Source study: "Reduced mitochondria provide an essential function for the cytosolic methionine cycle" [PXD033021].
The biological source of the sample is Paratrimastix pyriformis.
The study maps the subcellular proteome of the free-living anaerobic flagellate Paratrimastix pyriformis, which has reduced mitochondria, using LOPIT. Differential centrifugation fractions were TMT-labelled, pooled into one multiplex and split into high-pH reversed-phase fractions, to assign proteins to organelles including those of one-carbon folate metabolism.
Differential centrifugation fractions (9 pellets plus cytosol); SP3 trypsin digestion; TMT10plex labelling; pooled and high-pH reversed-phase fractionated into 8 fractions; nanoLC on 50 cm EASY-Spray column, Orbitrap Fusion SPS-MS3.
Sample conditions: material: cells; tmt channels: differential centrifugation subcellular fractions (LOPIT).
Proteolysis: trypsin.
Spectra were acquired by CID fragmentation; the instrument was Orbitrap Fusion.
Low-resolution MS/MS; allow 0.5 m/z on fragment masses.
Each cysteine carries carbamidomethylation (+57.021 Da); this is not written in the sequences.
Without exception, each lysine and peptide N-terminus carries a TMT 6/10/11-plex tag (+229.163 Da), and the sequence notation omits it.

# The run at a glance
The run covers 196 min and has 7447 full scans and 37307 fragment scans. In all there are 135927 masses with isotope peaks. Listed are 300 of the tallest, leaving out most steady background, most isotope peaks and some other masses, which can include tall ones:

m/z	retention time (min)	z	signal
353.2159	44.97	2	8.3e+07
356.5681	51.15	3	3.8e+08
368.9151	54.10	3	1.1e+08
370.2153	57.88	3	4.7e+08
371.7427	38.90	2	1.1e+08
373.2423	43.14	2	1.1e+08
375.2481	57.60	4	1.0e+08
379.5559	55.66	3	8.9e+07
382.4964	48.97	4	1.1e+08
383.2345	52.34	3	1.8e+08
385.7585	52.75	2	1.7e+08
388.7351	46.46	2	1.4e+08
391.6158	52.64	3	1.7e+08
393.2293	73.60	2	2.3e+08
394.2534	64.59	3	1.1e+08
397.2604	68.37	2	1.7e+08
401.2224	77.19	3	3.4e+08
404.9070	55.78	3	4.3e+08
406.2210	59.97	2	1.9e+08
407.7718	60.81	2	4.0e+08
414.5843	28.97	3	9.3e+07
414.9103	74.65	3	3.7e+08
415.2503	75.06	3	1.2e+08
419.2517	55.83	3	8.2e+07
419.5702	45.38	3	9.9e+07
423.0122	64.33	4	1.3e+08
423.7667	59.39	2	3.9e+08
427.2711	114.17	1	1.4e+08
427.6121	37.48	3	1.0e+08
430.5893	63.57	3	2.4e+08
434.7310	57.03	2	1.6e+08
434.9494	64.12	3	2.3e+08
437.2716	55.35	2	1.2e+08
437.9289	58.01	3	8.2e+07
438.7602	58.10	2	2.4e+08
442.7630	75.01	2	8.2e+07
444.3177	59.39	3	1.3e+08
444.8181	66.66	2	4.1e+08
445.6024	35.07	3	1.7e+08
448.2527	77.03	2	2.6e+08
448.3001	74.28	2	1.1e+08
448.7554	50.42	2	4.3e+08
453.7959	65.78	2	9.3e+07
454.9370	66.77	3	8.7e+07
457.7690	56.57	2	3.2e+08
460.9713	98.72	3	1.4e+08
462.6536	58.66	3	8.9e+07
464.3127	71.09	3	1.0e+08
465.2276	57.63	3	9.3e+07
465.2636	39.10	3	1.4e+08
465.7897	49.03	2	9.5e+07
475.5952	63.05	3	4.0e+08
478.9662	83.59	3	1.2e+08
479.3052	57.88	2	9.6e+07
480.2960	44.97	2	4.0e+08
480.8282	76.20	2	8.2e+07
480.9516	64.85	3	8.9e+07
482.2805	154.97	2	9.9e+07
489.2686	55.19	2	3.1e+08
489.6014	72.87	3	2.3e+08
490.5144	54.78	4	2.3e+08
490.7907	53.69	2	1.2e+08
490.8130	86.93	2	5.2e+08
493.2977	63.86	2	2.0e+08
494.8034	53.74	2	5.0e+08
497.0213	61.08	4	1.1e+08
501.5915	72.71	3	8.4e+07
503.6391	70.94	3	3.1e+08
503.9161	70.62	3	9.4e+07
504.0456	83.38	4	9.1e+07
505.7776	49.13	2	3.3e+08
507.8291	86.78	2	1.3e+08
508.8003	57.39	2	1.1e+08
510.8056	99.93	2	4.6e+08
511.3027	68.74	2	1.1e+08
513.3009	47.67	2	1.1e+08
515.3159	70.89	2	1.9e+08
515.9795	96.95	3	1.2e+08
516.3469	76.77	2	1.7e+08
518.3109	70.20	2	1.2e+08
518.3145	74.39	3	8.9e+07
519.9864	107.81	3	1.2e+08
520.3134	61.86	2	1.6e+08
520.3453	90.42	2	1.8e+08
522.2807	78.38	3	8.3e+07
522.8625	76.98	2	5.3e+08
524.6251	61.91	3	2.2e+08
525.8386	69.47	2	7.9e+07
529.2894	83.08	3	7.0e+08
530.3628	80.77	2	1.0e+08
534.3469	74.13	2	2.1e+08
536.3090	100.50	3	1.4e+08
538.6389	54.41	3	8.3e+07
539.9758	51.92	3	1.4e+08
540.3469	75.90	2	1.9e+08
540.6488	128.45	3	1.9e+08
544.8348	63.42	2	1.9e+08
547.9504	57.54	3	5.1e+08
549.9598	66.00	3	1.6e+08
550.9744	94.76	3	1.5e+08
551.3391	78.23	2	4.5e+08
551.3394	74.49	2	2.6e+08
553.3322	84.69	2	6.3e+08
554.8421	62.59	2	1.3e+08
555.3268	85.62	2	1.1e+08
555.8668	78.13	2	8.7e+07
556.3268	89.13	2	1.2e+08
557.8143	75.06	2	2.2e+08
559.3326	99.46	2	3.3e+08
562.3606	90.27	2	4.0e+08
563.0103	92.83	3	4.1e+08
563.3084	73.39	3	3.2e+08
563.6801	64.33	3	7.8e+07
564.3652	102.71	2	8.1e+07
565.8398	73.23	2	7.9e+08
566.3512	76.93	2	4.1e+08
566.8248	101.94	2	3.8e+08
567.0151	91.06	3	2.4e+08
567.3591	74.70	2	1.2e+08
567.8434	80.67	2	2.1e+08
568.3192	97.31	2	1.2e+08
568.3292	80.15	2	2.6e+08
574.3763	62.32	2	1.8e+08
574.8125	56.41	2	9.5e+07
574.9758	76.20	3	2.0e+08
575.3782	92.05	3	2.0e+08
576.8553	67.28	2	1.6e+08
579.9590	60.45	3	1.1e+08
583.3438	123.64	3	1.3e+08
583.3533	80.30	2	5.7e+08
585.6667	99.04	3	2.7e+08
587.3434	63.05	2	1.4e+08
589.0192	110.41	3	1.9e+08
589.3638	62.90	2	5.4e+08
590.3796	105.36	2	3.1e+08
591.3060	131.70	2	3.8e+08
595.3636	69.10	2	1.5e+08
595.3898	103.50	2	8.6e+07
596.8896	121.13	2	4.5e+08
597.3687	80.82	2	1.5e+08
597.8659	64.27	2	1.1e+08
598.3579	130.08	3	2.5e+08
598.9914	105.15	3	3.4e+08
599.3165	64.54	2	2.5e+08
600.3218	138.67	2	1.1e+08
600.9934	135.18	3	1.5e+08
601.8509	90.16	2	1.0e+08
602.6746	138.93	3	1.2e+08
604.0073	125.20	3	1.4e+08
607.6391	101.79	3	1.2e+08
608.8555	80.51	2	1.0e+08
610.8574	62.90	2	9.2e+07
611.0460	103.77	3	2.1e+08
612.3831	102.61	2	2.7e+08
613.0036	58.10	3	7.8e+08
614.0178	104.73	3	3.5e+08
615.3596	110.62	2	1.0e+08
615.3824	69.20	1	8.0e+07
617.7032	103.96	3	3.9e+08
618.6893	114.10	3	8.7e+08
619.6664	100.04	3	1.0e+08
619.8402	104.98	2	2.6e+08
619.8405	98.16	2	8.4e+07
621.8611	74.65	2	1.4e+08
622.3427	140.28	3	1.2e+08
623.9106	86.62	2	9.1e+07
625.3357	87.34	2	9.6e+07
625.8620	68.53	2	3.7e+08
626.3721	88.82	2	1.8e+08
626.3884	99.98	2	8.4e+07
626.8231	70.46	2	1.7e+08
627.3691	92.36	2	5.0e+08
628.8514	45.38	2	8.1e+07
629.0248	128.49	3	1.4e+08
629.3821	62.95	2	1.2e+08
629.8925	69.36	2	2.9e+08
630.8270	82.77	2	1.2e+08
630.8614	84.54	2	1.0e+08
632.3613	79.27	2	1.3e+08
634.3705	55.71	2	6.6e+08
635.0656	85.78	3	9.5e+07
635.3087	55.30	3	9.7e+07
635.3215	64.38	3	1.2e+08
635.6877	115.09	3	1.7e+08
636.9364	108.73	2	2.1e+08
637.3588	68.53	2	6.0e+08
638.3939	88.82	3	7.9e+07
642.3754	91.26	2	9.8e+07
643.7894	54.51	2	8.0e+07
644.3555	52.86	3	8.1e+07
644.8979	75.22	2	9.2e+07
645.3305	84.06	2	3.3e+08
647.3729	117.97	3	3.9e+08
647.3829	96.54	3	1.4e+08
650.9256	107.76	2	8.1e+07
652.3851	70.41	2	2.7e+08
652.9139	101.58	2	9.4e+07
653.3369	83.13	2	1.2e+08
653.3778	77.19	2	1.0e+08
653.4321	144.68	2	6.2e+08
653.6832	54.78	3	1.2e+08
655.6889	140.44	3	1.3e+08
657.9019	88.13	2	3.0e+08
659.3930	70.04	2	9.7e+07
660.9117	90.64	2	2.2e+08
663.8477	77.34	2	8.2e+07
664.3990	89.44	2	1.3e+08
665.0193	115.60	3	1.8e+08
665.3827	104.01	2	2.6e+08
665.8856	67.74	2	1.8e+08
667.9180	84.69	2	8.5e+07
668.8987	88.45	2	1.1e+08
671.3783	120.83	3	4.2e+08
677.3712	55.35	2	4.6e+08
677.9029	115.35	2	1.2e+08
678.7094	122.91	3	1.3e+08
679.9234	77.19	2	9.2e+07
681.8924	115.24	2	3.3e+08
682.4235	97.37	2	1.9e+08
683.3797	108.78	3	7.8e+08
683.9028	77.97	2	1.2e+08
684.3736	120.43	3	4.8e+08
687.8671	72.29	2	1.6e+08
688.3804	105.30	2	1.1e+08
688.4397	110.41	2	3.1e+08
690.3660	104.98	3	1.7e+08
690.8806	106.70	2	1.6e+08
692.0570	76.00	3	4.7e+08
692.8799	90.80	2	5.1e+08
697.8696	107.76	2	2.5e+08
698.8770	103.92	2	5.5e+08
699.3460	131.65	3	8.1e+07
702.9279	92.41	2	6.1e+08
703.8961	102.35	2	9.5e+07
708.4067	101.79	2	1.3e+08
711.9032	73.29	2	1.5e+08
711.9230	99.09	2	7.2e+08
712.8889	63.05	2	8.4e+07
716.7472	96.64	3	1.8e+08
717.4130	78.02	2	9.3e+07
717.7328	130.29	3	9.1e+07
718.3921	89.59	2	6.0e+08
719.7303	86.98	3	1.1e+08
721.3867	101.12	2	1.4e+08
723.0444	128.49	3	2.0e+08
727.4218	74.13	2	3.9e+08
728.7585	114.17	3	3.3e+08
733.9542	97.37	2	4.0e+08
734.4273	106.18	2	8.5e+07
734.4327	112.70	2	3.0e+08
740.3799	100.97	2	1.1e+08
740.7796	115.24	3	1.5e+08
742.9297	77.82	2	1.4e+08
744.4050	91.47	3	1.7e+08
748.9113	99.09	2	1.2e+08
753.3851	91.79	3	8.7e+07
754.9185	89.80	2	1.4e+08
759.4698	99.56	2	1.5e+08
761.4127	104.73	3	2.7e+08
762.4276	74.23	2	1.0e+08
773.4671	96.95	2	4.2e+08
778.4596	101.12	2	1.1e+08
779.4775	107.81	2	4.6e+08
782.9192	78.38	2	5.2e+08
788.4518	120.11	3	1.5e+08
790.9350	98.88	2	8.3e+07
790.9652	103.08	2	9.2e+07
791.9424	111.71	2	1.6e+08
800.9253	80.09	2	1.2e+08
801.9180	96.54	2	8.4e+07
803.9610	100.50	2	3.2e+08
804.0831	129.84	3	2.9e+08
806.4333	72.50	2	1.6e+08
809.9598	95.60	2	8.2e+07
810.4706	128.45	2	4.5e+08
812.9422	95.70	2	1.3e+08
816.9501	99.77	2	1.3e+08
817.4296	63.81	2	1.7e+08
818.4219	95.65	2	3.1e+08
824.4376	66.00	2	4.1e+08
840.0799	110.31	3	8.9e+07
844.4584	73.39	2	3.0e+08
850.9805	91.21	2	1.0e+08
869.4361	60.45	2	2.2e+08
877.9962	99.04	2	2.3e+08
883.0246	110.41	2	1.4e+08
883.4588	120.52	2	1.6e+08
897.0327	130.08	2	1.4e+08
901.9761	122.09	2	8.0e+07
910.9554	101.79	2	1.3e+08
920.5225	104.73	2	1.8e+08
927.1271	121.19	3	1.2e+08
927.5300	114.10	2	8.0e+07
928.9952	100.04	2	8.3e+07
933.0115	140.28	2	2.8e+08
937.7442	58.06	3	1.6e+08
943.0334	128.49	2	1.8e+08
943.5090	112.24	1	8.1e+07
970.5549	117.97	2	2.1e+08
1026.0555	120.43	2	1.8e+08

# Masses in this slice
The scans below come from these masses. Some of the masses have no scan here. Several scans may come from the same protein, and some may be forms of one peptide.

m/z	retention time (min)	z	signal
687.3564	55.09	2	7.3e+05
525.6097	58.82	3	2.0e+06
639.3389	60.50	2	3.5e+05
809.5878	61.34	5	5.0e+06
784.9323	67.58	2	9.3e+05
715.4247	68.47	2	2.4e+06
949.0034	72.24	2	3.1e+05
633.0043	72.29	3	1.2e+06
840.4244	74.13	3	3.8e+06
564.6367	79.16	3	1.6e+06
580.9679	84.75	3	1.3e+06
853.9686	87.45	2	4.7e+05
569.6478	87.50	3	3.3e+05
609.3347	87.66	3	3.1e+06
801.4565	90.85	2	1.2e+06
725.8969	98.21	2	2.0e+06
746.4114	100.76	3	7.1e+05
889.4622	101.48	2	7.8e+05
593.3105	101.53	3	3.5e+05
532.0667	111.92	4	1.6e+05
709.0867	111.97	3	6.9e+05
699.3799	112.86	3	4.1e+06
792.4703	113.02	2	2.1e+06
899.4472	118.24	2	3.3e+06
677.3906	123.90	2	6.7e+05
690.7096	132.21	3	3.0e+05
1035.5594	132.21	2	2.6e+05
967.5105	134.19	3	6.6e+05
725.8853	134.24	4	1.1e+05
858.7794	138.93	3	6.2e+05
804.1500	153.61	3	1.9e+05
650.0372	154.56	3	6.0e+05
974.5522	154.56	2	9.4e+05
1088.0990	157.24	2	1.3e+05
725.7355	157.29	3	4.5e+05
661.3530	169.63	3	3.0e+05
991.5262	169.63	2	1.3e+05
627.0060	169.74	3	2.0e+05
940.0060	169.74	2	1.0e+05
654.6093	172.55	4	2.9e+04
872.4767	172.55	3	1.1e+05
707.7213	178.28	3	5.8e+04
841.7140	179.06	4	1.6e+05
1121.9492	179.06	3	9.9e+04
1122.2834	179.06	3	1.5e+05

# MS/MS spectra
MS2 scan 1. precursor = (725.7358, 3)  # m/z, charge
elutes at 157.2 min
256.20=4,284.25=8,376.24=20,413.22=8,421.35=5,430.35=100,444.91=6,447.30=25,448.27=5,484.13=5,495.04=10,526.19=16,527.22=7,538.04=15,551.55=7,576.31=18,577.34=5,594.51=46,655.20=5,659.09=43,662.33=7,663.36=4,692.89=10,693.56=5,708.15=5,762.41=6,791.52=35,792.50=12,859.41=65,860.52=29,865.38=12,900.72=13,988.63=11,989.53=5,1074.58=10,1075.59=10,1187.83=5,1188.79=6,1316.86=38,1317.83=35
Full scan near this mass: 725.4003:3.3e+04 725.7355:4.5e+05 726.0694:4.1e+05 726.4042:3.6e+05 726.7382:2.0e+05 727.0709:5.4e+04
Ion assignments: 376.24: y1, 447.30: y2, 576.31: y3, 762.41: y4, 859.41: y5, 988.63: y6, 495.04: y6 2+, 551.55: y7 2+, 692.89: y9 2+, 662.33: b4, 791.52: b5, 444.91: b6 2+, 1074.58: b7, 538.04: b7 2+, 1187.83: b8, 594.51: b8 2+, 1316.86: b9, 659.09: b9 2+, 865.38: b12 2+, 900.72: b13 2+, 430.35: y5 2+ or y2-NH3, 448.27: y2 isotope, 577.34: y3 isotope, 792.50: b5 isotope, 860.52: y5 isotope, 989.53: y6 isotope, 1317.83: b9 isotope
Peptide call: TLAFEPWLEPWEAK
Conf.: 0.99
Competing matches: none

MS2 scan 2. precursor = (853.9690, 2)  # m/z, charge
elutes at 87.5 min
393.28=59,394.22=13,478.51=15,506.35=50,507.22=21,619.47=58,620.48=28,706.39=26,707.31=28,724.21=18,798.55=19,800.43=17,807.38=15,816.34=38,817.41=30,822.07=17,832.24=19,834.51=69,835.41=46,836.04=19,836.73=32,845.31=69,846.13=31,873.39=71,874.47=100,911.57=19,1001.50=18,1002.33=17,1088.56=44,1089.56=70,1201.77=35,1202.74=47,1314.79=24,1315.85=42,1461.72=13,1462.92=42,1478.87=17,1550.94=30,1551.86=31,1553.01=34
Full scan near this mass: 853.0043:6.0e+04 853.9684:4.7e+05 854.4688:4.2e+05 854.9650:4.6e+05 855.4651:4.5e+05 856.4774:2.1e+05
Ion assignments: 873.39: y8, 1001.50: y9, 1088.56: y10, 1201.77: y11, 393.28: b1, 506.35: b2, 619.47: b3, 706.39: b4, 834.51: b5, 1461.72: b11, 1314.79: y12 or b10-H2O, 845.31: precursor-H2O 2+, 394.22: b1 isotope, 507.22: b2 isotope, 620.48: b3 isotope, 835.41: b5 isotope
Peptide call: YLLSQPSTNVEAR
Conf.: 0.99
Competing matches: none

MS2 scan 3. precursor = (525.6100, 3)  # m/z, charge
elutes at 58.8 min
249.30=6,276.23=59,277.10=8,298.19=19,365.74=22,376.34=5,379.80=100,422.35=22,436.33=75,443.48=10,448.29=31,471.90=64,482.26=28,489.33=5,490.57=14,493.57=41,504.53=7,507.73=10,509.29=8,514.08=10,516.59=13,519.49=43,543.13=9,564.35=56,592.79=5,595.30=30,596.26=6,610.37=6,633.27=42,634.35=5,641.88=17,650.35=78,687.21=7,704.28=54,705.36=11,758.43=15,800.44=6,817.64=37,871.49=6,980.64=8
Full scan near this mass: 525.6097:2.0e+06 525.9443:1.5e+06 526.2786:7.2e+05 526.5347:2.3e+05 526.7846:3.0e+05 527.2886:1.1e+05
Ion assignments: 276.23: y2, 448.29: y4, 633.27: y6, 704.28: y7, 817.64: y8, 980.64: y9, 490.57: y9 2+, 482.26: b2, 595.30: b3, 298.19: b3 2+, 758.43: b4, 379.80: b4 2+, 871.49: b5, 436.33: b5 2+, 471.90: b6 2+, 564.35: b8 2+, 592.79: b9 2+, 650.35: b10 2+, 800.44: y8-NH3, 596.26: b3 isotope, 634.35: y6 isotope, 705.36: y7 isotope
Peptide call: DHLYIANAGDTR
Conf.: 0.99
Competing matches: none

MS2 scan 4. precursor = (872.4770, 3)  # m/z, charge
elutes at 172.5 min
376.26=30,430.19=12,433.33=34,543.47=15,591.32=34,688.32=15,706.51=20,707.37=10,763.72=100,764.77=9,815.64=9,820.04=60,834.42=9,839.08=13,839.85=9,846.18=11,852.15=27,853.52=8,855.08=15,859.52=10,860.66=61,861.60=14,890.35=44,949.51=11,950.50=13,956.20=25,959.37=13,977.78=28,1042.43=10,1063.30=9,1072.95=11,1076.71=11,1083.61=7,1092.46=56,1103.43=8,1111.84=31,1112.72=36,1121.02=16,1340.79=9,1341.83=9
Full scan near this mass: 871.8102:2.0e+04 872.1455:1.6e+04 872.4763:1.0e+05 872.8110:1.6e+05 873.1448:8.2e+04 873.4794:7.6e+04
Ion assignments: 376.26: y1, 433.33: y2, 591.32: y4, 706.51: y5, 977.78: y8, 430.19: b2, 543.47: b3, 949.51: b7, 1340.79: b10, 763.72: b12 2+, 820.04: b13 2+, 1092.46: b19 2+, 1121.02: b20 2+, 688.32: y5-H2O, 859.52: y7-NH3, 890.35: b15-H2O 2+, 1111.84: b20-H2O 2+, 834.42: b6 or y14 2+, 707.37: y5 isotope, 1341.83: b10 isotope
Peptide call: TVISGFDPFFNAITGLN(deam)GTGK
Conf.: 0.95
Competing matches: none

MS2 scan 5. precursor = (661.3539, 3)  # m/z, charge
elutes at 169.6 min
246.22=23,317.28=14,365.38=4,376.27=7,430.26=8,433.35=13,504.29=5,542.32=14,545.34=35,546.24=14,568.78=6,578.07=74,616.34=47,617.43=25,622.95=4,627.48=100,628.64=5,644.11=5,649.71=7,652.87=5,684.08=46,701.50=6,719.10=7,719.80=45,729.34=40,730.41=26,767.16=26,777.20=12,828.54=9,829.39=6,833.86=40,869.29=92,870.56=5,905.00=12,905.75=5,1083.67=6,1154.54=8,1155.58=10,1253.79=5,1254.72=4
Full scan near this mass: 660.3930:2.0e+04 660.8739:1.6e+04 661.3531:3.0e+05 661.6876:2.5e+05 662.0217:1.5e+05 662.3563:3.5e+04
Ion assignments: 246.22: y2, 317.28: y3, 430.26: y4, 545.34: y5, 616.34: y6, 729.34: y7, 365.38: y7 2+, 828.54: y8, 1083.67: b7, 542.32: b7 2+, 1154.54: b8, 578.07: b8 2+, 1253.79: b9, 627.48: b9 2+, 684.08: b10 2+, 719.80: b11 2+, 777.20: b12 2+, 833.86: b13 2+, 869.29: b14 2+, 568.78: b8-H2O 2+, 546.24: y5 isotope, 617.43: y6 isotope, 829.39: y8 isotope, 1254.72: b9 isotope
Peptide call: FFDTLDDAVLADLAAR
Conf.: 0.99
Competing matches: none

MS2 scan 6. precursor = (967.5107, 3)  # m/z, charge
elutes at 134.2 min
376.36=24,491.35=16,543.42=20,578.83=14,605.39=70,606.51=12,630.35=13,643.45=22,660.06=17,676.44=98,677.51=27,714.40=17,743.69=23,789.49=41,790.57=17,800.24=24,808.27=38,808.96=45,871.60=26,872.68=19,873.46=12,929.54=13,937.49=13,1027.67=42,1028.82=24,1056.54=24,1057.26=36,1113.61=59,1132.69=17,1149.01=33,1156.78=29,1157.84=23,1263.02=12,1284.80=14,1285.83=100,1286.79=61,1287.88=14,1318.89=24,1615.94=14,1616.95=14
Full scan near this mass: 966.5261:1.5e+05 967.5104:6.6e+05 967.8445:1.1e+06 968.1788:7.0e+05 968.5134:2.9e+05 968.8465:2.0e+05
Ion assignments: 376.36: y1, 491.35: y2, 605.39: y3, 676.44: y4, 789.49: y5, 1132.69: y8, 1318.89: y10, 660.06: y10 2+, 1615.94: y13, 808.27: y13 2+, 937.49: y15 2+, 543.42: b3, 630.35: b4, 743.69: b5, 871.60: b7, 1027.67: b9, 1156.78: b10, 1285.83: b11, 643.45: b11 2+, 1056.54: b19 2+, 1149.01: b21 2+, 1263.02: b23 2+, 606.51: y3 isotope, 677.51: y4 isotope, 790.57: y5 isotope, 1028.82: b9 isotope, 1157.84: b10 isotope, 1286.79: b11 isotope, 1616.95: y13 isotope
Peptide call: LTVSLGAGVEEPAEGEDDLLANDK
Conf.: 0.99
Competing matches: none

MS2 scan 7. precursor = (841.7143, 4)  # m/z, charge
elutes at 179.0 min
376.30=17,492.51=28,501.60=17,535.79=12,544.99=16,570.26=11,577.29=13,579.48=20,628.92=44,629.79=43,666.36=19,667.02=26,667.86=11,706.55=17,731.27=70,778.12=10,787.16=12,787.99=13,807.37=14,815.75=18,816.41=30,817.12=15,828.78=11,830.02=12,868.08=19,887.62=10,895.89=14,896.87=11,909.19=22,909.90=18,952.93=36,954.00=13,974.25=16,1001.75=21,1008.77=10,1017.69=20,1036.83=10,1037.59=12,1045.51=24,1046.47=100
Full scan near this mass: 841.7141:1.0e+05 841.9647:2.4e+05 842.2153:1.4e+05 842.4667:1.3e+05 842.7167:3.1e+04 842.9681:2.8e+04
Ion assignments: 376.30: y1, 577.29: y3, 706.55: y4, 731.27: y12 2+, 816.41: y14 2+, 909.19: y16 2+, 1045.51: y19 2+, 1001.75: b7, 895.89: b16 2+, 952.93: b17 2+
Peptide call: TLTELTLSSVGSEDAGIFPLAAAIAENSK
Conf.: 0.90
Competing matches: none

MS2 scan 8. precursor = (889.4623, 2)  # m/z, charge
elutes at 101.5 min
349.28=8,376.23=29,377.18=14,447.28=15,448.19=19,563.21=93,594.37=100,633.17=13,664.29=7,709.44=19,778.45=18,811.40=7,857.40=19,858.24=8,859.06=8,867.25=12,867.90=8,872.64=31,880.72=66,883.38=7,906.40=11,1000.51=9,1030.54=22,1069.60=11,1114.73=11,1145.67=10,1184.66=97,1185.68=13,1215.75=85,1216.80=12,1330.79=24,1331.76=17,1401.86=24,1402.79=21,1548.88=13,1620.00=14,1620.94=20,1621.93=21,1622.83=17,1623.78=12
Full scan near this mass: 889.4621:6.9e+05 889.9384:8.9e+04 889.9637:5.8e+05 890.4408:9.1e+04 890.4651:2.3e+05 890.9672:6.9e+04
Ion assignments: 376.23: y1, 447.28: y2, 594.37: y3, 709.44: y4, 872.64: y5, 1000.51: y6, 1114.73: y7, 1215.75: y8, 1330.79: y9, 1401.86: y10, 448.19: b2, 563.21: b3, 664.29: b4, 778.45: b5, 906.40: b6, 1069.60: b7, 1184.66: b8, 349.28: a1, 880.72: precursor-H2O 2+, 1185.68: b8 isotope, 1216.80: y8 isotope
Peptide call: FADTNQYDFAK
Conf.: 0.99
Competing matches: none

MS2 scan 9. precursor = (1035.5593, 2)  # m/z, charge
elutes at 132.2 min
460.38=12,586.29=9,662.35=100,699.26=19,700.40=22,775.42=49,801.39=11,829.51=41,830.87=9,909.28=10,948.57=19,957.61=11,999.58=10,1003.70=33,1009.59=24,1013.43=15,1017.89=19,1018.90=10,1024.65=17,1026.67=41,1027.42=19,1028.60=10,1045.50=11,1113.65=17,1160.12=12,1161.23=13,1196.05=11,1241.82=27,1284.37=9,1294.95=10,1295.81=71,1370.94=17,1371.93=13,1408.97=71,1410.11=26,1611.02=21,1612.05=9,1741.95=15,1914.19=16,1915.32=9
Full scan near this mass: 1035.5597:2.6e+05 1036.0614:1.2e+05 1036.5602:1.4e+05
Ion assignments: 829.51: y7, 957.61: y8, 1295.81: y11, 1408.97: y12, 1611.02: y14, 1741.95: y15, 460.38: b2, 662.35: b4, 775.42: b5, 1113.65: b8, 1241.82: b9, 1026.67: precursor-H2O 2+, 1410.11: y12 isotope, 1612.05: y14 isotope
Peptide call: VMSDLPQLQPLVEESR
Conf.: 0.90
Competing matches: none

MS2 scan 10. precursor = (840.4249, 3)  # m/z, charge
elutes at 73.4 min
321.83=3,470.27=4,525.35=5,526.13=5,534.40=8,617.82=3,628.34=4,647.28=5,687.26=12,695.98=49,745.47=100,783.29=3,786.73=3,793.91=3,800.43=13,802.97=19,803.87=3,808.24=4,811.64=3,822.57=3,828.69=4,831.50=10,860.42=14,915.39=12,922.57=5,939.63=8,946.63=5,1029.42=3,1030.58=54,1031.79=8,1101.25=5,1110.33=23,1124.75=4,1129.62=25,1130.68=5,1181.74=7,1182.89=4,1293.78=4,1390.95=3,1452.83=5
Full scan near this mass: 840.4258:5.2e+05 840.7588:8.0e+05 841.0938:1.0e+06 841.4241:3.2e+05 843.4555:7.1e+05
Ion assignments: 321.83: y5 2+, 939.63: y8, 470.27: y8 2+, 534.40: y9 2+, 1293.78: y11, 1390.95: y12, 695.98: y12 2+, 745.47: y13 2+, 802.97: y14 2+, 860.42: y15 2+, 946.63: y17 2+, 1110.33: y20 2+, 628.34: b4, 800.43: b6, 915.39: b7, 1030.58: b8, 1129.62: b9, 1452.83: b12, 1124.75: b19 2+, 922.57: y8-NH3, 1101.25: y20-H2O 2+, 687.26: y12-H2O 2+ or y12-NH3 2+, 1130.68: b9 isotope
Peptide call: APTEGDDDVPPEQPAETIRPR
Conf.: 0.99
Competing matches: none

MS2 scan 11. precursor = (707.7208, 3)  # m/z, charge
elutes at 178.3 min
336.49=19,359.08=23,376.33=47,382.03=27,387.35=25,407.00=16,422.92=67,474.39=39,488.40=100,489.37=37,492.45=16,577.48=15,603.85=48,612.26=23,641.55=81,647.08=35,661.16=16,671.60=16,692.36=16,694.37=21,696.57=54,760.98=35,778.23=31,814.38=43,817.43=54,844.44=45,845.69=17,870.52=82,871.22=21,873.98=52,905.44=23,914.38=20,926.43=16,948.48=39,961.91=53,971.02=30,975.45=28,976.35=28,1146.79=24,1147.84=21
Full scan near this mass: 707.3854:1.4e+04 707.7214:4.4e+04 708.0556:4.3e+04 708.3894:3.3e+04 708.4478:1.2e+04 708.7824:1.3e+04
Ion assignments: 382.03: y3, 1146.79: y11, 387.35: b6 2+, 844.44: b7, 975.45: b8, 778.23: b14 2+, 814.38: b15 2+, 870.52: b16 2+, 914.38: b17 2+, 971.02: b18 2+, 1147.84: y11 isotope
Peptide call: TASNIGAMPGLELAAISIY
Conf.: 0.60
Competing matches: none

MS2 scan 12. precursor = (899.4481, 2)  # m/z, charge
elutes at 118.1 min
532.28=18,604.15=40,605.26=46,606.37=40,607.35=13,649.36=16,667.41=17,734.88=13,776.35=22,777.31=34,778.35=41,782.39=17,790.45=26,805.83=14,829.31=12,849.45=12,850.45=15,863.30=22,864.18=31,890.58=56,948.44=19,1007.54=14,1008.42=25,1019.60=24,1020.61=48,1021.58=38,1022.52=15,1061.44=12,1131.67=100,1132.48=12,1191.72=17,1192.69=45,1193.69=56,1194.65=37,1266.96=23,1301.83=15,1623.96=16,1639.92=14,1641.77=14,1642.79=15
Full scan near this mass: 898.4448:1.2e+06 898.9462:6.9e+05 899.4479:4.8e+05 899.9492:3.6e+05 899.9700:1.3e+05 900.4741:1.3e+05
Ion assignments: 532.28: y4, 1008.42: y8, 790.45: b6, 1623.96: b13, 1020.61: b8-H2O, 890.58: precursor-H2O 2+, 1021.58: b8-H2O isotope
Peptide call: GIGMSDFTIDEVER
Conf.: 0.60
Competing matches: EQYEAM(ox)AERNRR, 0.05

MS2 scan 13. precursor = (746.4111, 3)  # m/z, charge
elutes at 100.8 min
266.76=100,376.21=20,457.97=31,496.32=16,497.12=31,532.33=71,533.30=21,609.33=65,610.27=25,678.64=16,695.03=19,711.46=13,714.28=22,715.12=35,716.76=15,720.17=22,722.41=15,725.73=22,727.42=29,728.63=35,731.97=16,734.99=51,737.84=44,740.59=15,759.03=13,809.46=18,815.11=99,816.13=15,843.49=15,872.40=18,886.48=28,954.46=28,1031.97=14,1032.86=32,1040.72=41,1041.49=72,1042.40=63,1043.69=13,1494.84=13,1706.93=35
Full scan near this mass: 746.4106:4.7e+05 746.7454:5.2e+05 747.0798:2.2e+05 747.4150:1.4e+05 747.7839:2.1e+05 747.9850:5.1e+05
Ion assignments: 532.33: y2, 266.76: y2 2+, 843.49: y5, 457.97: y6 2+, 1043.69: y7, 715.12: y11 2+, 815.11: y13 2+, 872.40: y14 2+, 954.46: y15 2+, 609.33: b3, 722.41: b4, 809.46: b5, 1031.97: b15 2+, 727.42: y4-NH3, 740.59: precursor-H2O 3+, 533.30: y2 isotope, 610.27: b3 isotope
Peptide call: TYDLSNSLAEAVPDKR
Conf.: 0.99
Competing matches: none

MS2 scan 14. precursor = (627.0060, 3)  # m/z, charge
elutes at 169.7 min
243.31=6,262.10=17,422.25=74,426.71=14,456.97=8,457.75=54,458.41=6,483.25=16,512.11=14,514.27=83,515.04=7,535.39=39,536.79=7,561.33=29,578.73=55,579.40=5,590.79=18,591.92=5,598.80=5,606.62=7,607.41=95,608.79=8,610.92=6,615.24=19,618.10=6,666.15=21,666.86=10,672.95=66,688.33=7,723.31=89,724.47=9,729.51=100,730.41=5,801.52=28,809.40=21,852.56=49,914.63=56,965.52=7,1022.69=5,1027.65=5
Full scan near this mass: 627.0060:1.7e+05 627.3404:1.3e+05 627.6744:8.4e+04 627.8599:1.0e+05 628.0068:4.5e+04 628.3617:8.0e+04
Ion assignments: 262.10: y2, 422.25: y3, 535.39: y4, 666.15: y5, 723.31: y6, 852.56: y7, 426.71: y7 2+, 965.52: y8, 483.25: y8 2+, 688.33: b4, 801.52: b5, 914.63: b6, 1027.65: b7, 514.27: b7 2+, 578.73: b8 2+, 607.41: b9 2+, 672.95: b10 2+, 729.51: b11 2+, 809.40: b12 2+, 458.41: b2-H2O, 724.47: y6 isotope
Peptide call: FVPDLLLEGMLCSR
Conf.: 0.99
Competing matches: none

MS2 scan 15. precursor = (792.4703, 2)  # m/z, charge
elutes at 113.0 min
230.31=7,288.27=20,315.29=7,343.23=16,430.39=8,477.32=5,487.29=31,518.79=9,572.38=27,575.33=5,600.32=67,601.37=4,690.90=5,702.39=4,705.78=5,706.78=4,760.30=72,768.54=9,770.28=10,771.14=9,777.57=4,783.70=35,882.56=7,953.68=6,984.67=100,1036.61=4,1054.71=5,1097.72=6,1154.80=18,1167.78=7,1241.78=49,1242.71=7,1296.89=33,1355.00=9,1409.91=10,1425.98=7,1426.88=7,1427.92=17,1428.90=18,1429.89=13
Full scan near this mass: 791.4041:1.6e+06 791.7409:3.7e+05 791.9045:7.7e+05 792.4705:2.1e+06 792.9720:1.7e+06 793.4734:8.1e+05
Ion assignments: 288.27: y2, 702.39: y6, 984.67: y9, 1097.72: y10, 1154.80: y11, 1241.78: y12, 343.23: b1, 430.39: b2, 487.29: b3, 600.32: b4, 768.54: b6, 882.56: b7, 953.68: b8, 1054.71: b9, 1167.78: b10, 1296.89: b11, 1409.91: b12, 1036.61: b9-H2O, 315.29: a1, 572.38: a4, 783.70: precursor-H2O 2+, 601.37: b4 isotope, 1242.71: y12 isotope
Peptide call: LSGLPANATLELR
Conf.: 0.99
Competing matches: none

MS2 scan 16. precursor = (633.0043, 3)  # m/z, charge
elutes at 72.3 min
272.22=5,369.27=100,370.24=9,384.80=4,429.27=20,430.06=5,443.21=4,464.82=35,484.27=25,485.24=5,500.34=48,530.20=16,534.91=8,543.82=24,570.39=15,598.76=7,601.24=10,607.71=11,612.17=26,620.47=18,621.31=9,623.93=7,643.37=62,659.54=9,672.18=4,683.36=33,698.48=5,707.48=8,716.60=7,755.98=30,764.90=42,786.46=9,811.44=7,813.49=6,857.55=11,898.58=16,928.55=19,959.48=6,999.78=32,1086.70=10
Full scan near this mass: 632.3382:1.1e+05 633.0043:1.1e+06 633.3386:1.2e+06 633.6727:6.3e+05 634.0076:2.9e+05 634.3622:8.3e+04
Ion assignments: 272.22: y2, 369.27: y3, 484.27: y4, 683.36: y6, 811.44: y7, 898.58: y8, 570.39: b3, 786.46: b5, 857.55: b6, 429.27: b6 2+, 928.55: b7, 464.82: b7 2+, 999.78: b8, 500.34: b8 2+, 1086.70: b9, 543.82: b9 2+, 607.71: b10 2+, 643.37: b11 2+, 707.48: b12 2+, 764.90: b13 2+, 813.49: b14 2+, 534.91: b9-H2O 2+, 598.76: b10-H2O 2+, 698.48: b12-H2O 2+, 755.98: b13-H2O 2+, 443.21: a2, 370.24: y3 isotope
Peptide call: QLVSEAAASQAQDPPR
Conf.: 0.99
Competing matches: none

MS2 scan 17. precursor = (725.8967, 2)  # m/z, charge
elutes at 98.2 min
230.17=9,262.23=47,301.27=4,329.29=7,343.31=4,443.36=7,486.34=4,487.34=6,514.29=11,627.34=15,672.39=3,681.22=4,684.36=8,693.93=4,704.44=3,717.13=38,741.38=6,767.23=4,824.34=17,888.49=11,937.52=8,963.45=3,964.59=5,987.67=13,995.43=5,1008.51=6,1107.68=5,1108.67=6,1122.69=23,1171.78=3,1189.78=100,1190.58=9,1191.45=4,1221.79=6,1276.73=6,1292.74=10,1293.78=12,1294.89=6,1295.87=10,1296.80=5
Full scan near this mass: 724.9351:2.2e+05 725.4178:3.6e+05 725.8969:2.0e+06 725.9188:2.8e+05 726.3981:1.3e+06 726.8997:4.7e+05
Ion assignments: 262.23: y2, 767.23: y7, 824.34: y8, 937.52: y9, 1008.51: y10, 1122.69: y11, 329.29: b1, 443.36: b2, 514.29: b3, 627.34: b4, 684.36: b5, 741.38: b6, 888.49: b7, 987.67: b8, 1189.78: b10, 1276.73: b11, 1171.78: b10-H2O, 301.27: a1, 486.34: a3, 717.13: precursor-H2O 2+
Peptide call: VNALGGFVSDSR
Conf.: 0.99
Competing matches: none

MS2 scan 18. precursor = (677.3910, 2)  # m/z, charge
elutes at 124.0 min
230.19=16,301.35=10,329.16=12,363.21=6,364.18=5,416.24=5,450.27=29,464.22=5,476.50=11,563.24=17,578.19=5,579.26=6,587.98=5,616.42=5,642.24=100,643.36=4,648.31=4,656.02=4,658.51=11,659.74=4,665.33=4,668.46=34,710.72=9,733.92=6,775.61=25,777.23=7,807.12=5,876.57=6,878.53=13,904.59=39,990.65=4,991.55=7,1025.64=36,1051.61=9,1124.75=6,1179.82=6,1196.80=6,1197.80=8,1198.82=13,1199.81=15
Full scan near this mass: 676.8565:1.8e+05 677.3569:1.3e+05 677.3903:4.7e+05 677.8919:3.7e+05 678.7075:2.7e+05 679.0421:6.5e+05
Ion assignments: 450.27: y3, 579.26: y4, 878.53: y7, 1025.64: y8, 329.16: b1, 476.50: b2, 563.24: b3, 775.61: b5, 904.59: b6, 1051.61: b7, 1179.82: b8, 658.51: b4-H2O, 301.35: a1, 876.57: a6, 668.46: precursor-H2O 2+
Peptide call: VFSLVEFQR
Conf.: 0.95
Competing matches: none

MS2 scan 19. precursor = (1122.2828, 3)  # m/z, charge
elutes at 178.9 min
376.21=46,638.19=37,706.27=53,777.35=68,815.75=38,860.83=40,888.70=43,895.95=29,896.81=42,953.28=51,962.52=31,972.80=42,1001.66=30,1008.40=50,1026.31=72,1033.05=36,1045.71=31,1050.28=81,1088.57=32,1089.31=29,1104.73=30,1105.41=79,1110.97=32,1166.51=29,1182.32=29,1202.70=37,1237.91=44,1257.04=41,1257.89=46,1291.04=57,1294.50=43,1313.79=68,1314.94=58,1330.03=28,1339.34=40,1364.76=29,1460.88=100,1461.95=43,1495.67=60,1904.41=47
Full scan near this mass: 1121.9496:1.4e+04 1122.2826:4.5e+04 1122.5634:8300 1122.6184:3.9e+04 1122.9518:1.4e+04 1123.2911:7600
Ion assignments: 376.21: y1, 706.27: y4, 777.35: y5, 1313.79: y11, 1460.88: y12, 815.75: y14 2+, 1045.71: y19 2+, 1182.32: y22 2+, 888.70: b6, 1001.66: b7, 1088.57: b8, 895.95: b16 2+, 1026.31: b18 2+, 1166.51: b21 2+, 1237.91: b23 2+, 1294.50: b24 2+, 1330.03: b25 2+, 1314.94: y11 isotope, 1461.95: y12 isotope
Peptide call: TLTELTLSSVGSEDAGIFPLAAAIAENSK isolated at M+1
Conf.: 0.90
Competing matches: none

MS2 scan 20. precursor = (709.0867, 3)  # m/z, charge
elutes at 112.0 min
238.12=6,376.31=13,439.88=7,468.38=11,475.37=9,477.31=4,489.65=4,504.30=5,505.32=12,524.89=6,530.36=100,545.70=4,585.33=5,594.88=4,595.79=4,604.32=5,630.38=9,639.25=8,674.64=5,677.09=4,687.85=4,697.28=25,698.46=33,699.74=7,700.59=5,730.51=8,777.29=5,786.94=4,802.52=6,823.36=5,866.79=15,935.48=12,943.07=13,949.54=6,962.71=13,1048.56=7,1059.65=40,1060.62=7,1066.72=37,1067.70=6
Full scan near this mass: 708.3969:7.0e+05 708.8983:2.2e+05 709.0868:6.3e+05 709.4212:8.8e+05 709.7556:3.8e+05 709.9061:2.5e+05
Ion assignments: 962.71: y9, 1059.65: y10, 530.36: y10 2+, 630.38: y12 2+, 585.33: b4, 698.46: b5, 1066.72: b9, 786.94: b14 2+, 468.38: b3-H2O, 524.89: b9-H2O 2+, 1060.62: y10 isotope, 1067.70: b9 isotope
Peptide call: AQGVLPASLPPQLAAVAHR
Conf.: 0.90
Competing matches: none

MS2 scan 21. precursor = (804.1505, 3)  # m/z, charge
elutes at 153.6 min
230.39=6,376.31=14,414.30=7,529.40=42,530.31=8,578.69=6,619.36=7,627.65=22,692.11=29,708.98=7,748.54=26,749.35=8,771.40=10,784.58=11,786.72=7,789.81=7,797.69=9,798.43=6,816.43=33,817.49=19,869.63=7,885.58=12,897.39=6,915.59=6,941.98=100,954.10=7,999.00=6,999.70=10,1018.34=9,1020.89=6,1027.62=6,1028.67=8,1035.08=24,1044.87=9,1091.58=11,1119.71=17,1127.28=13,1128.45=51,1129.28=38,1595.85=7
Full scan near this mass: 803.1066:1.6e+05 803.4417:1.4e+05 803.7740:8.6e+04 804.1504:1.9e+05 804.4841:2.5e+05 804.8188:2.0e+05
Ion assignments: 376.31: y1, 816.43: y5, 915.59: y6, 1028.67: y7, 771.40: y11 2+, 941.98: y15 2+, 999.00: y16 2+, 1035.08: y17 2+, 414.30: b2, 529.40: b3, 869.63: b7, 627.65: b10 2+, 692.11: b11 2+, 748.54: b12 2+, 1018.34: b17 2+, 530.31: b3 isotope, 817.49: y5 isotope
Peptide call: LADIGAVLRDEIVPTLEK
Conf.: 0.99
Competing matches: none

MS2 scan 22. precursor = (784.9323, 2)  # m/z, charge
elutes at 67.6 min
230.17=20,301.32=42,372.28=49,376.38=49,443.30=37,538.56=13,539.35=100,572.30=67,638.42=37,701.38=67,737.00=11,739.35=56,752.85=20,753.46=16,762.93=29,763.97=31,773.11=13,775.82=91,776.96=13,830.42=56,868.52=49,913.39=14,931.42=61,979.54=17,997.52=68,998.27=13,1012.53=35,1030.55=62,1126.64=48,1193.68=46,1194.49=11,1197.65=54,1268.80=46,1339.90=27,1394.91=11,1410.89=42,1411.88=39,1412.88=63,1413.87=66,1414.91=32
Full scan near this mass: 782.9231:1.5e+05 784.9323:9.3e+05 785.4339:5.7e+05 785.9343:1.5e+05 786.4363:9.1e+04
Ion assignments: 376.38: y1, 539.35: y2, 638.42: y3, 739.35: y4, 868.52: y5, 997.52: y6, 1126.64: y7, 1197.65: y8, 1268.80: y9, 301.32: b1, 372.28: b2, 443.30: b3, 572.30: b4, 701.38: b5, 830.42: b6, 931.42: b7, 1030.55: b8, 1193.68: b9, 979.54: y6-H2O, 913.39: b7-H2O, 1012.53: b8-H2O, 775.82: precursor-H2O 2+, 1194.49: b9 isotope
Peptide call: AAAEEETVYK
Conf.: 0.99
Competing matches: none

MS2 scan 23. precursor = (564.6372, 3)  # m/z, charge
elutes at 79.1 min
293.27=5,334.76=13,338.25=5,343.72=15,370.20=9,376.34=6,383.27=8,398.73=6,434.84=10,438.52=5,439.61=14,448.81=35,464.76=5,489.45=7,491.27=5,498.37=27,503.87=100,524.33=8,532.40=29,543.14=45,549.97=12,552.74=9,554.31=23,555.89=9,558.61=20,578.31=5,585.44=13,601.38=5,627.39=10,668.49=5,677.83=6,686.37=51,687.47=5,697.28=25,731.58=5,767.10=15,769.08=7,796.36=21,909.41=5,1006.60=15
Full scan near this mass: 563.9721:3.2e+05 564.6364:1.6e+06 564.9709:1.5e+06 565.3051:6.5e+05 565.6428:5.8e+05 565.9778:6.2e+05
Ion assignments: 338.25: y2, 697.28: y5, 796.36: y6, 398.73: y6 2+, 909.41: y7, 1006.60: y8, 503.87: y8 2+, 438.52: b2, 585.44: b3, 293.27: b3 2+, 686.37: b4, 343.72: b4 2+, 448.81: b6 2+, 498.37: b7 2+, 627.39: b9 2+, 677.83: b10 2+, 668.49: b4-H2O, 489.45: b7-H2O 2+, 687.47: b4 isotope
Peptide call: HAFTPLVEETYR
Conf.: 0.99
Competing matches: none

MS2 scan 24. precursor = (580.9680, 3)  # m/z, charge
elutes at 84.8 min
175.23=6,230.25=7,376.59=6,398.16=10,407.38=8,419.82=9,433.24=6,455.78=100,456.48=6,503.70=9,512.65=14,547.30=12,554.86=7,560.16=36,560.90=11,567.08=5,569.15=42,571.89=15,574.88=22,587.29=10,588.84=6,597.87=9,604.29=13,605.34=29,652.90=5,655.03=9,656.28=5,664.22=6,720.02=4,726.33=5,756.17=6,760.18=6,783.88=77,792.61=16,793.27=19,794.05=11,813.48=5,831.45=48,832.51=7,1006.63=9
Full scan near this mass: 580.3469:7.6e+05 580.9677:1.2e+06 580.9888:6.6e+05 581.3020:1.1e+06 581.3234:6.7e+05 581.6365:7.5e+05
Ion assignments: 175.23: y1, 605.34: y5, 831.45: y7, 398.16: b4 2+, 569.15: b7 2+, 652.90: b9 2+, 726.33: b10 2+, 783.88: b11 2+, 587.29: y5-H2O, 813.48: y7-H2O, 407.38: y7-H2O 2+, 455.78: b5 2+ or y11 3+, 560.16: b7-H2O 2+ or b7-NH3 2+, 832.51: y7 isotope
Peptide call: FVYRDPEPAFDR
Conf.: 0.85
Competing matches: none

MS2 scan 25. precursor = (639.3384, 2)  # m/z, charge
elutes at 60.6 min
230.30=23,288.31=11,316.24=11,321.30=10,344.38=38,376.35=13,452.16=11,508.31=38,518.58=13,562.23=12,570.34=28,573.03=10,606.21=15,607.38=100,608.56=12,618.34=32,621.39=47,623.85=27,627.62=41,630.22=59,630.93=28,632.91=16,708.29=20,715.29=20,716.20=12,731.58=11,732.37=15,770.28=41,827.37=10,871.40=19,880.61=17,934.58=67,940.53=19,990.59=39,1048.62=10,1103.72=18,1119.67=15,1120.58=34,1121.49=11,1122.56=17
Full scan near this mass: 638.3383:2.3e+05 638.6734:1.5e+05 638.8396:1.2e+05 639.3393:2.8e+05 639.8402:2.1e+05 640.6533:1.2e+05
Ion assignments: 508.31: y4, 708.29: y6, 934.58: y8, 344.38: b1, 570.34: b3, 770.28: b5, 827.37: b6, 940.53: b7, 1103.72: b8, 316.24: a1, 630.22: precursor-H2O 2+
Peptide call: NPEAEGLYR
Conf.: 0.99
Competing matches: none

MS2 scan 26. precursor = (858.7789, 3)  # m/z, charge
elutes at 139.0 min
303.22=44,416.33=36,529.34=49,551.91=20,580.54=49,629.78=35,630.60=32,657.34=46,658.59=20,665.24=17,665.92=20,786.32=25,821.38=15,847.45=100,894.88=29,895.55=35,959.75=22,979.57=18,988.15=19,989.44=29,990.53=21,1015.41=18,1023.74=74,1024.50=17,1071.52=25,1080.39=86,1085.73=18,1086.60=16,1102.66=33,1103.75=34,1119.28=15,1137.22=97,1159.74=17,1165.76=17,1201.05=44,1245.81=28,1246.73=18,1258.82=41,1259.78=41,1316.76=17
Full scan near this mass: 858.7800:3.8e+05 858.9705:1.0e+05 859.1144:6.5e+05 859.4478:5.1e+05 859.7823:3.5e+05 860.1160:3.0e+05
Ion assignments: 303.22: y3, 416.33: y4, 529.34: y5, 657.34: y7, 786.32: y8, 1085.73: y11, 1245.81: y12, 1316.76: y13, 989.44: b7, 1102.66: b8, 551.91: b8 2+, 1159.74: b9, 580.54: b9 2+, 1258.82: b10, 665.24: b11 2+, 894.88: b15 2+, 959.75: b16 2+, 988.15: b17 2+, 1023.74: b18 2+, 1080.39: b19 2+, 1201.05: b22 2+, 990.53: b7 isotope, 1246.73: y12 isotope
Peptide call: IMTEEGVLGVACNNAEGALLGAR
Conf.: 0.99
Competing matches: none

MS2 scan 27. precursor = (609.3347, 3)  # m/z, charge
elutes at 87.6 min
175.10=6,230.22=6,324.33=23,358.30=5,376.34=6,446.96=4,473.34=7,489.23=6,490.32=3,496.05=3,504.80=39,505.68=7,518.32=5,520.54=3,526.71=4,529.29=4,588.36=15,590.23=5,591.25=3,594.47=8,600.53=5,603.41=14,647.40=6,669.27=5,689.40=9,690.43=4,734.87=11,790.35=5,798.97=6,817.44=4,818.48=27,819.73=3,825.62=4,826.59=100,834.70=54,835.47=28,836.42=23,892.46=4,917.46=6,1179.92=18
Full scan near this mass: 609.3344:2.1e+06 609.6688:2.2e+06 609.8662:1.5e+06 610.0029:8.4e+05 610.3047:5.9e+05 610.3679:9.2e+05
Ion assignments: 175.10: y1, 647.40: y3, 324.33: y3 2+, 504.80: y6 2+, 669.27: y9 2+, 734.87: y10 2+, 358.30: b1, 489.23: b2, 689.40: b4, 818.48: b5, 917.46: b6, 826.59: b10 2+, 892.46: y5-NH3, 817.44: b10-H2O 2+, 603.41: precursor-H2O 3+, 690.43: b4 isotope
Peptide call: QMTVEVFDKDR
Conf.: 0.99
Competing matches: none

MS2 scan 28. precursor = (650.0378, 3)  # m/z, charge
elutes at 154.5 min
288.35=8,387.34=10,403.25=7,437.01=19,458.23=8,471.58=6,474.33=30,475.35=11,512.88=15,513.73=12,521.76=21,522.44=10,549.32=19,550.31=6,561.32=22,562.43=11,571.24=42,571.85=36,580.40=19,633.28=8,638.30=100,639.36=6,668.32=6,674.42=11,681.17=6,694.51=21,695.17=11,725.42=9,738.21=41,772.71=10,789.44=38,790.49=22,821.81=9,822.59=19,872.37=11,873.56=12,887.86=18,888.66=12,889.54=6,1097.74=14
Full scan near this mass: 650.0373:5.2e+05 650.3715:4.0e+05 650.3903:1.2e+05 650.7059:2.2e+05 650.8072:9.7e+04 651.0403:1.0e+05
Ion assignments: 288.35: y2, 387.34: y3, 474.33: y4, 561.32: y5, 674.42: y6, 789.44: y7, 458.23: b2, 668.32: b4, 725.42: b5, 872.37: b6, 580.40: b9 2+, 638.30: b10 2+, 694.51: b11 2+, 738.21: b12 2+, 887.86: b15 2+, 521.76: b8-H2O 2+, 571.24: b9-H2O 2+, 475.35: y4 isotope, 562.43: y5 isotope, 790.49: y7 isotope
Peptide call: EVPLGFSTVDLSSVLR
Conf.: 0.99
Competing matches: none

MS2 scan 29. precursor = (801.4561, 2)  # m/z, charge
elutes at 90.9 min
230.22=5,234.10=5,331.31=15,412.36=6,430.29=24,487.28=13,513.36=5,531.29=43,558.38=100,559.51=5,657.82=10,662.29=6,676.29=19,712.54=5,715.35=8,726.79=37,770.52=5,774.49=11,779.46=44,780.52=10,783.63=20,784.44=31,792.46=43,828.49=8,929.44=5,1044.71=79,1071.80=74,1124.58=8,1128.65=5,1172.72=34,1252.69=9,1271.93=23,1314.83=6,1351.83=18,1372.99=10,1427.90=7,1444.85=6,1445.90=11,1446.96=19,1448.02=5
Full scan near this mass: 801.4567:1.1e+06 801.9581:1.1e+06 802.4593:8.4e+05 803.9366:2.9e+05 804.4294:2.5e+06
Ion assignments: 487.28: y4, 558.38: y5, 774.49: y7, 1071.80: y10, 1172.72: y11, 1271.93: y12, 331.31: b1, 430.29: b2, 531.29: b3, 715.35: b5, 828.49: b6, 929.44: b7, 1044.71: b8, 1314.83: b11, 1427.90: b12, 412.36: b2-H2O, 513.36: b3-H2O, 792.46: precursor-H2O 2+, 559.51: y5 isotope
Peptide call: TVTPSLTDAQALR
Conf.: 0.99
Competing matches: none

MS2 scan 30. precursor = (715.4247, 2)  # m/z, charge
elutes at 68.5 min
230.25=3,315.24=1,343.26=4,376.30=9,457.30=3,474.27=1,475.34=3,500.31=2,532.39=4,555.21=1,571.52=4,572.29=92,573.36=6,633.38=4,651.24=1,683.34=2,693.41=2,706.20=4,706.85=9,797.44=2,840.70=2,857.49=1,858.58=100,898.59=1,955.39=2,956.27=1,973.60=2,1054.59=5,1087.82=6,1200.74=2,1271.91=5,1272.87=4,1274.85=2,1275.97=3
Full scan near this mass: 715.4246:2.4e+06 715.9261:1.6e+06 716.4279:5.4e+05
Ion assignments: 376.30: y1, 475.34: y2, 532.39: y3, 633.38: y4, 858.58: y6, 343.26: b1, 572.29: b3, 797.44: b5, 898.59: b6, 955.39: b7, 1054.59: b8, 315.24: a1, 573.36: b3 isotope, 956.27: b7 isotope
Peptide call: LNDPQTGVK
Conf.: 0.99
Competing matches: none

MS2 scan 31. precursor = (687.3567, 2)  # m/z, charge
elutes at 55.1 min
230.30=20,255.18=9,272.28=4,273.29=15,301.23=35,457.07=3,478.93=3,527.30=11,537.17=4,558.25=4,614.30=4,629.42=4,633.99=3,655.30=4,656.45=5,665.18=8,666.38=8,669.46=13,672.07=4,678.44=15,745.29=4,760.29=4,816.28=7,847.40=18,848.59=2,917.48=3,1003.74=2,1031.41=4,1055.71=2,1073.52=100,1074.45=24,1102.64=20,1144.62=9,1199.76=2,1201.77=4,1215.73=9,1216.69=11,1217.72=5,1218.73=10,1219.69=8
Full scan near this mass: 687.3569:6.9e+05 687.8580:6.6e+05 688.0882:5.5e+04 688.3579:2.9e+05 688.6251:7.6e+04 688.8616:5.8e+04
Ion assignments: 272.28: y2, 457.07: y5, 558.25: y6, 629.42: y7, 760.29: y8, 847.40: y9, 1073.52: y11, 537.17: y11 2+, 301.23: b1, 527.30: b3, 614.30: b4, 745.29: b5, 816.28: b6, 917.48: b7, 1031.41: b9, 1102.64: b10, 1199.76: b11, 255.18: y2-NH3, 273.29: a1, 678.44: precursor-H2O 2+, 848.59: y9 isotope, 1074.45: y11 isotope
Peptide call: APESMATGGAPR
Conf.: 0.99
Competing matches: none

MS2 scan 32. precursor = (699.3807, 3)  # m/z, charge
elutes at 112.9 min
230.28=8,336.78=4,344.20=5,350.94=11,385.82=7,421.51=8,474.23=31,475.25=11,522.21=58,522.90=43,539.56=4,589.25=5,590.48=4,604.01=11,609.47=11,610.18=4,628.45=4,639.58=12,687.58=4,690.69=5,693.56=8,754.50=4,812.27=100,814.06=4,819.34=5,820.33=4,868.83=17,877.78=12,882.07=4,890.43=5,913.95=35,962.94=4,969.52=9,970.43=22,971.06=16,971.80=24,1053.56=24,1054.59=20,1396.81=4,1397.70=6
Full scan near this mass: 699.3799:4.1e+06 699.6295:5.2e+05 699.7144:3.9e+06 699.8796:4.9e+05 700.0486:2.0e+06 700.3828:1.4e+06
Ion assignments: 474.23: y3, 589.25: y4, 819.34: y6, 890.43: y7, 1053.56: y8, 1396.81: y11, 877.78: y12 2+, 350.94: b2 2+, 522.21: b5 2+, 604.01: b6 2+, 639.58: b7 2+, 754.50: b9 2+, 812.27: b10 2+, 344.20: y2-NH3, 693.56: precursor-H2O 3+, 475.25: y3 isotope, 1054.59: y8 isotope
Peptide call: IKPMDYATEDLWR
Conf.: 0.99
Competing matches: none

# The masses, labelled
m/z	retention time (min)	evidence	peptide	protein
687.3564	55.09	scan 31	APESMATGGAPR	Vacuolar protein sorting-associated protein 13 (A0ABQ8UMH0)
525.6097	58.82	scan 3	DHLYIANAGDTR	Protein-serine/threonine phosphatase (A0ABQ8U5L6)
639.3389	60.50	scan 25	NPEAEGLYR	Protein-serine/threonine phosphatase (A0ABQ8U5L6)
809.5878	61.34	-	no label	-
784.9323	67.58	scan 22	AAAEEETVYK	PH domain-containing protein (A0ABQ8UKJ0)
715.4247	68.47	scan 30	LNDPQTGVK	Uncharacterized protein (A0ABQ8UFH6)
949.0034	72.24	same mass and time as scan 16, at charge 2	QLVSEAAASQAQDPPR	Uncharacterized protein (A0ABQ8UFH6)
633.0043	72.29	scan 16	QLVSEAAASQAQDPPR	Uncharacterized protein (A0ABQ8UFH6)
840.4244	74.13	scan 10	APTEGDDDVPPEQPAETIRPR	Arf GTPase activating protein (A0ABQ8UPZ7)
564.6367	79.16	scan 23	HAFTPLVEETYR	Uncharacterized protein (A0ABQ8UFH6)
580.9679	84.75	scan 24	FVYRDPEPAFDR	Structural maintenance of chromosomes protein (A0ABQ8UIM5)
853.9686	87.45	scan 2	YLLSQPSTNVEAR	C2 domain-containing protein (A0ABQ8UQL4)
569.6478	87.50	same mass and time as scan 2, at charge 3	YLLSQPSTNVEAR	C2 domain-containing protein (A0ABQ8UQL4)
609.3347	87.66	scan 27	QMTVEVFDKDR	C2 domain-containing protein (A0ABQ8UQL4)
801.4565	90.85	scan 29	TVTPSLTDAQALR	DNA replication licensing factor MCM6 (A0ABQ8UM58)
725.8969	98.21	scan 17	VNALGGFVSDSR	Protein-serine/threonine phosphatase (A0ABQ8U5L6)
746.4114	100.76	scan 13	TYDLSNSLAEAVPDKR	PH domain-containing protein (A0ABQ8UKJ0)
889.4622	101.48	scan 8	FADTNQYDFAK	PH domain-containing protein (A0ABQ8UKJ0)
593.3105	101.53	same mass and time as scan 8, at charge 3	FADTNQYDFAK	PH domain-containing protein (A0ABQ8UKJ0)
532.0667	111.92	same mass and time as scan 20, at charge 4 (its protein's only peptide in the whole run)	AQGVLPASLPPQLAAVAHR	Spectrin beta chain (A0ABQ8UGY5) (rests on one peptide)
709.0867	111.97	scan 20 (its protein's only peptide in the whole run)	AQGVLPASLPPQLAAVAHR	Spectrin beta chain (A0ABQ8UGY5) (rests on one peptide)
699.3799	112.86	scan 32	IKPMDYATEDLWR	C2 domain-containing protein (A0ABQ8UQL4)
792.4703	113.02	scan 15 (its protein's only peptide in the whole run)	LSGLPANATLELR	Tether containing UBX domain for GLUT4 (A0ABQ8U7Z9) (rests on one peptide)
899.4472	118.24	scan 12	GIGMSDFTIDEVER (uncertain)	Arf GTPase activating protein (A0ABQ8UPZ7), if the peptide is right
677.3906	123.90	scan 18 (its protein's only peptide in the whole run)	VFSLVEFQR	Transcription initiation factor TFIIE subunit alpha (A0ABQ8UR18) (rests on one peptide)
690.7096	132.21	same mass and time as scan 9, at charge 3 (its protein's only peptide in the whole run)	VMSDLPQLQPLVEESR	Exocyst complex component Sec8 (A0ABQ8UZY6) (rests on one peptide)
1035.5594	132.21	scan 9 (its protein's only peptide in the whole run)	VMSDLPQLQPLVEESR	Exocyst complex component Sec8 (A0ABQ8UZY6) (rests on one peptide)
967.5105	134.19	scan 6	LTVSLGAGVEEPAEGEDDLLANDK	DNA replication licensing factor MCM6 (A0ABQ8UM58)
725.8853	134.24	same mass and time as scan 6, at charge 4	LTVSLGAGVEEPAEGEDDLLANDK	DNA replication licensing factor MCM6 (A0ABQ8UM58)
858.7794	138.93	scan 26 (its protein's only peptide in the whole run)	IMTEEGVLGVACNNAEGALLGAR	Late endosomal/lysosomal adaptor and MAPK and MTOR activator 5 (A0ABQ8UMV4) (rests on one peptide)
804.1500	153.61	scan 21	LADIGAVLRDEIVPTLEK	Structural maintenance of chromosomes protein (A0ABQ8UIM5)
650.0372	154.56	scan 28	EVPLGFSTVDLSSVLR	C2 domain-containing protein (A0ABQ8UQL4)
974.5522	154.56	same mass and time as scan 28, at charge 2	EVPLGFSTVDLSSVLR	C2 domain-containing protein (A0ABQ8UQL4)
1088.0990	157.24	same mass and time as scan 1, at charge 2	TLAFEPWLEPWEAK	Vacuolar protein sorting-associated protein 13 (A0ABQ8UMH0)
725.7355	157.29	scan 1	TLAFEPWLEPWEAK	Vacuolar protein sorting-associated protein 13 (A0ABQ8UMH0)
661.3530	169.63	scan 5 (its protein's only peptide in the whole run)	FFDTLDDAVLADLAAR	PLP-dependent aminotransferase family protein (A0ABQ8UVJ5) (rests on one peptide)
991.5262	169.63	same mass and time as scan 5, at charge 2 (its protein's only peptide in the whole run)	FFDTLDDAVLADLAAR	PLP-dependent aminotransferase family protein (A0ABQ8UVJ5) (rests on one peptide)
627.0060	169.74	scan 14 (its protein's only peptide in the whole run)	FVPDLLLEGMLCSR	Ubiquitin fusion degradation protein 2 (A0ABQ8UP49) (rests on one peptide)
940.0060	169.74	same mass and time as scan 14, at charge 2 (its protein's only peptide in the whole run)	FVPDLLLEGMLCSR	Ubiquitin fusion degradation protein 2 (A0ABQ8UP49) (rests on one peptide)
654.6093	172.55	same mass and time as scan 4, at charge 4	TVISGFDPFFNAITGLN(deam)GTGK	Structural maintenance of chromosomes protein (A0ABQ8UIM5)
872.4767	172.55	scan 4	TVISGFDPFFNAITGLN(deam)GTGK	Structural maintenance of chromosomes protein (A0ABQ8UIM5)
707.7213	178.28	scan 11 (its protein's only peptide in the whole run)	TASNIGAMPGLELAAISIY (uncertain)	Uncharacterized protein (A0ABQ8U828), if the peptide is right (rests on one peptide)
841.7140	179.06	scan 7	TLTELTLSSVGSEDAGIFPLAAAIAENSK	Protein-serine/threonine phosphatase (A0ABQ8U5L6)
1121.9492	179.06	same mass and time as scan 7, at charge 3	TLTELTLSSVGSEDAGIFPLAAAIAENSK	Protein-serine/threonine phosphatase (A0ABQ8U5L6)
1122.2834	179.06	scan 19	TLTELTLSSVGSEDAGIFPLAAAIAENSK isolated at M+1	Protein-serine/threonine phosphatase (A0ABQ8U5L6)

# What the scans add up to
- Scans 1 and 31: 2 peptides of Vacuolar protein sorting-associated protein 13 (PAPYR_3397, A0ABQ8UMH0). These scans cover residues 246-259 and 1527-1538 of its 2118 residues.
- Scans 2, 27, 28 and 32: 4 peptides of C2 domain-containing protein (PAPYR_5047, A0ABQ8UQL4). These scans cover residues 188-200, 370-382, 723-733 and 739-754 of its 950 residues.
- Scans 3, 7, 17, 19 and 25: 4 peptides of Protein-serine/threonine phosphatase (PAPYR_11856, A0ABQ8U5L6). These scans cover residues 12-20, 169-197, 428-439 and 466-477 of its 1244 residues.
- Scans 4, 21 and 24: 3 peptides of Structural maintenance of chromosomes protein (PAPYR_5151, A0ABQ8UIM5). These scans cover residues 18-38, 192-209 and 563-574 of its 1541 residues.
- Scans 6 and 29: 2 peptides of DNA replication licensing factor MCM6 (PAPYR_5824, A0ABQ8UM58). These scans cover residues 92-104 and 672-695 of its 840 residues.
- Scans 8, 13 and 22: 3 peptides of PH domain-containing protein (PAPYR_4123, A0ABQ8UKJ0). These scans cover residues 65-80, 557-566 and 1072-1082 of its 2060 residues.
- Scans 16, 23 and 30: 3 peptides of Uncharacterized protein (PAPYR_6281, A0ABQ8UFH6). These scans cover residues 64-72, 531-546 and 787-798 of its 809 residues.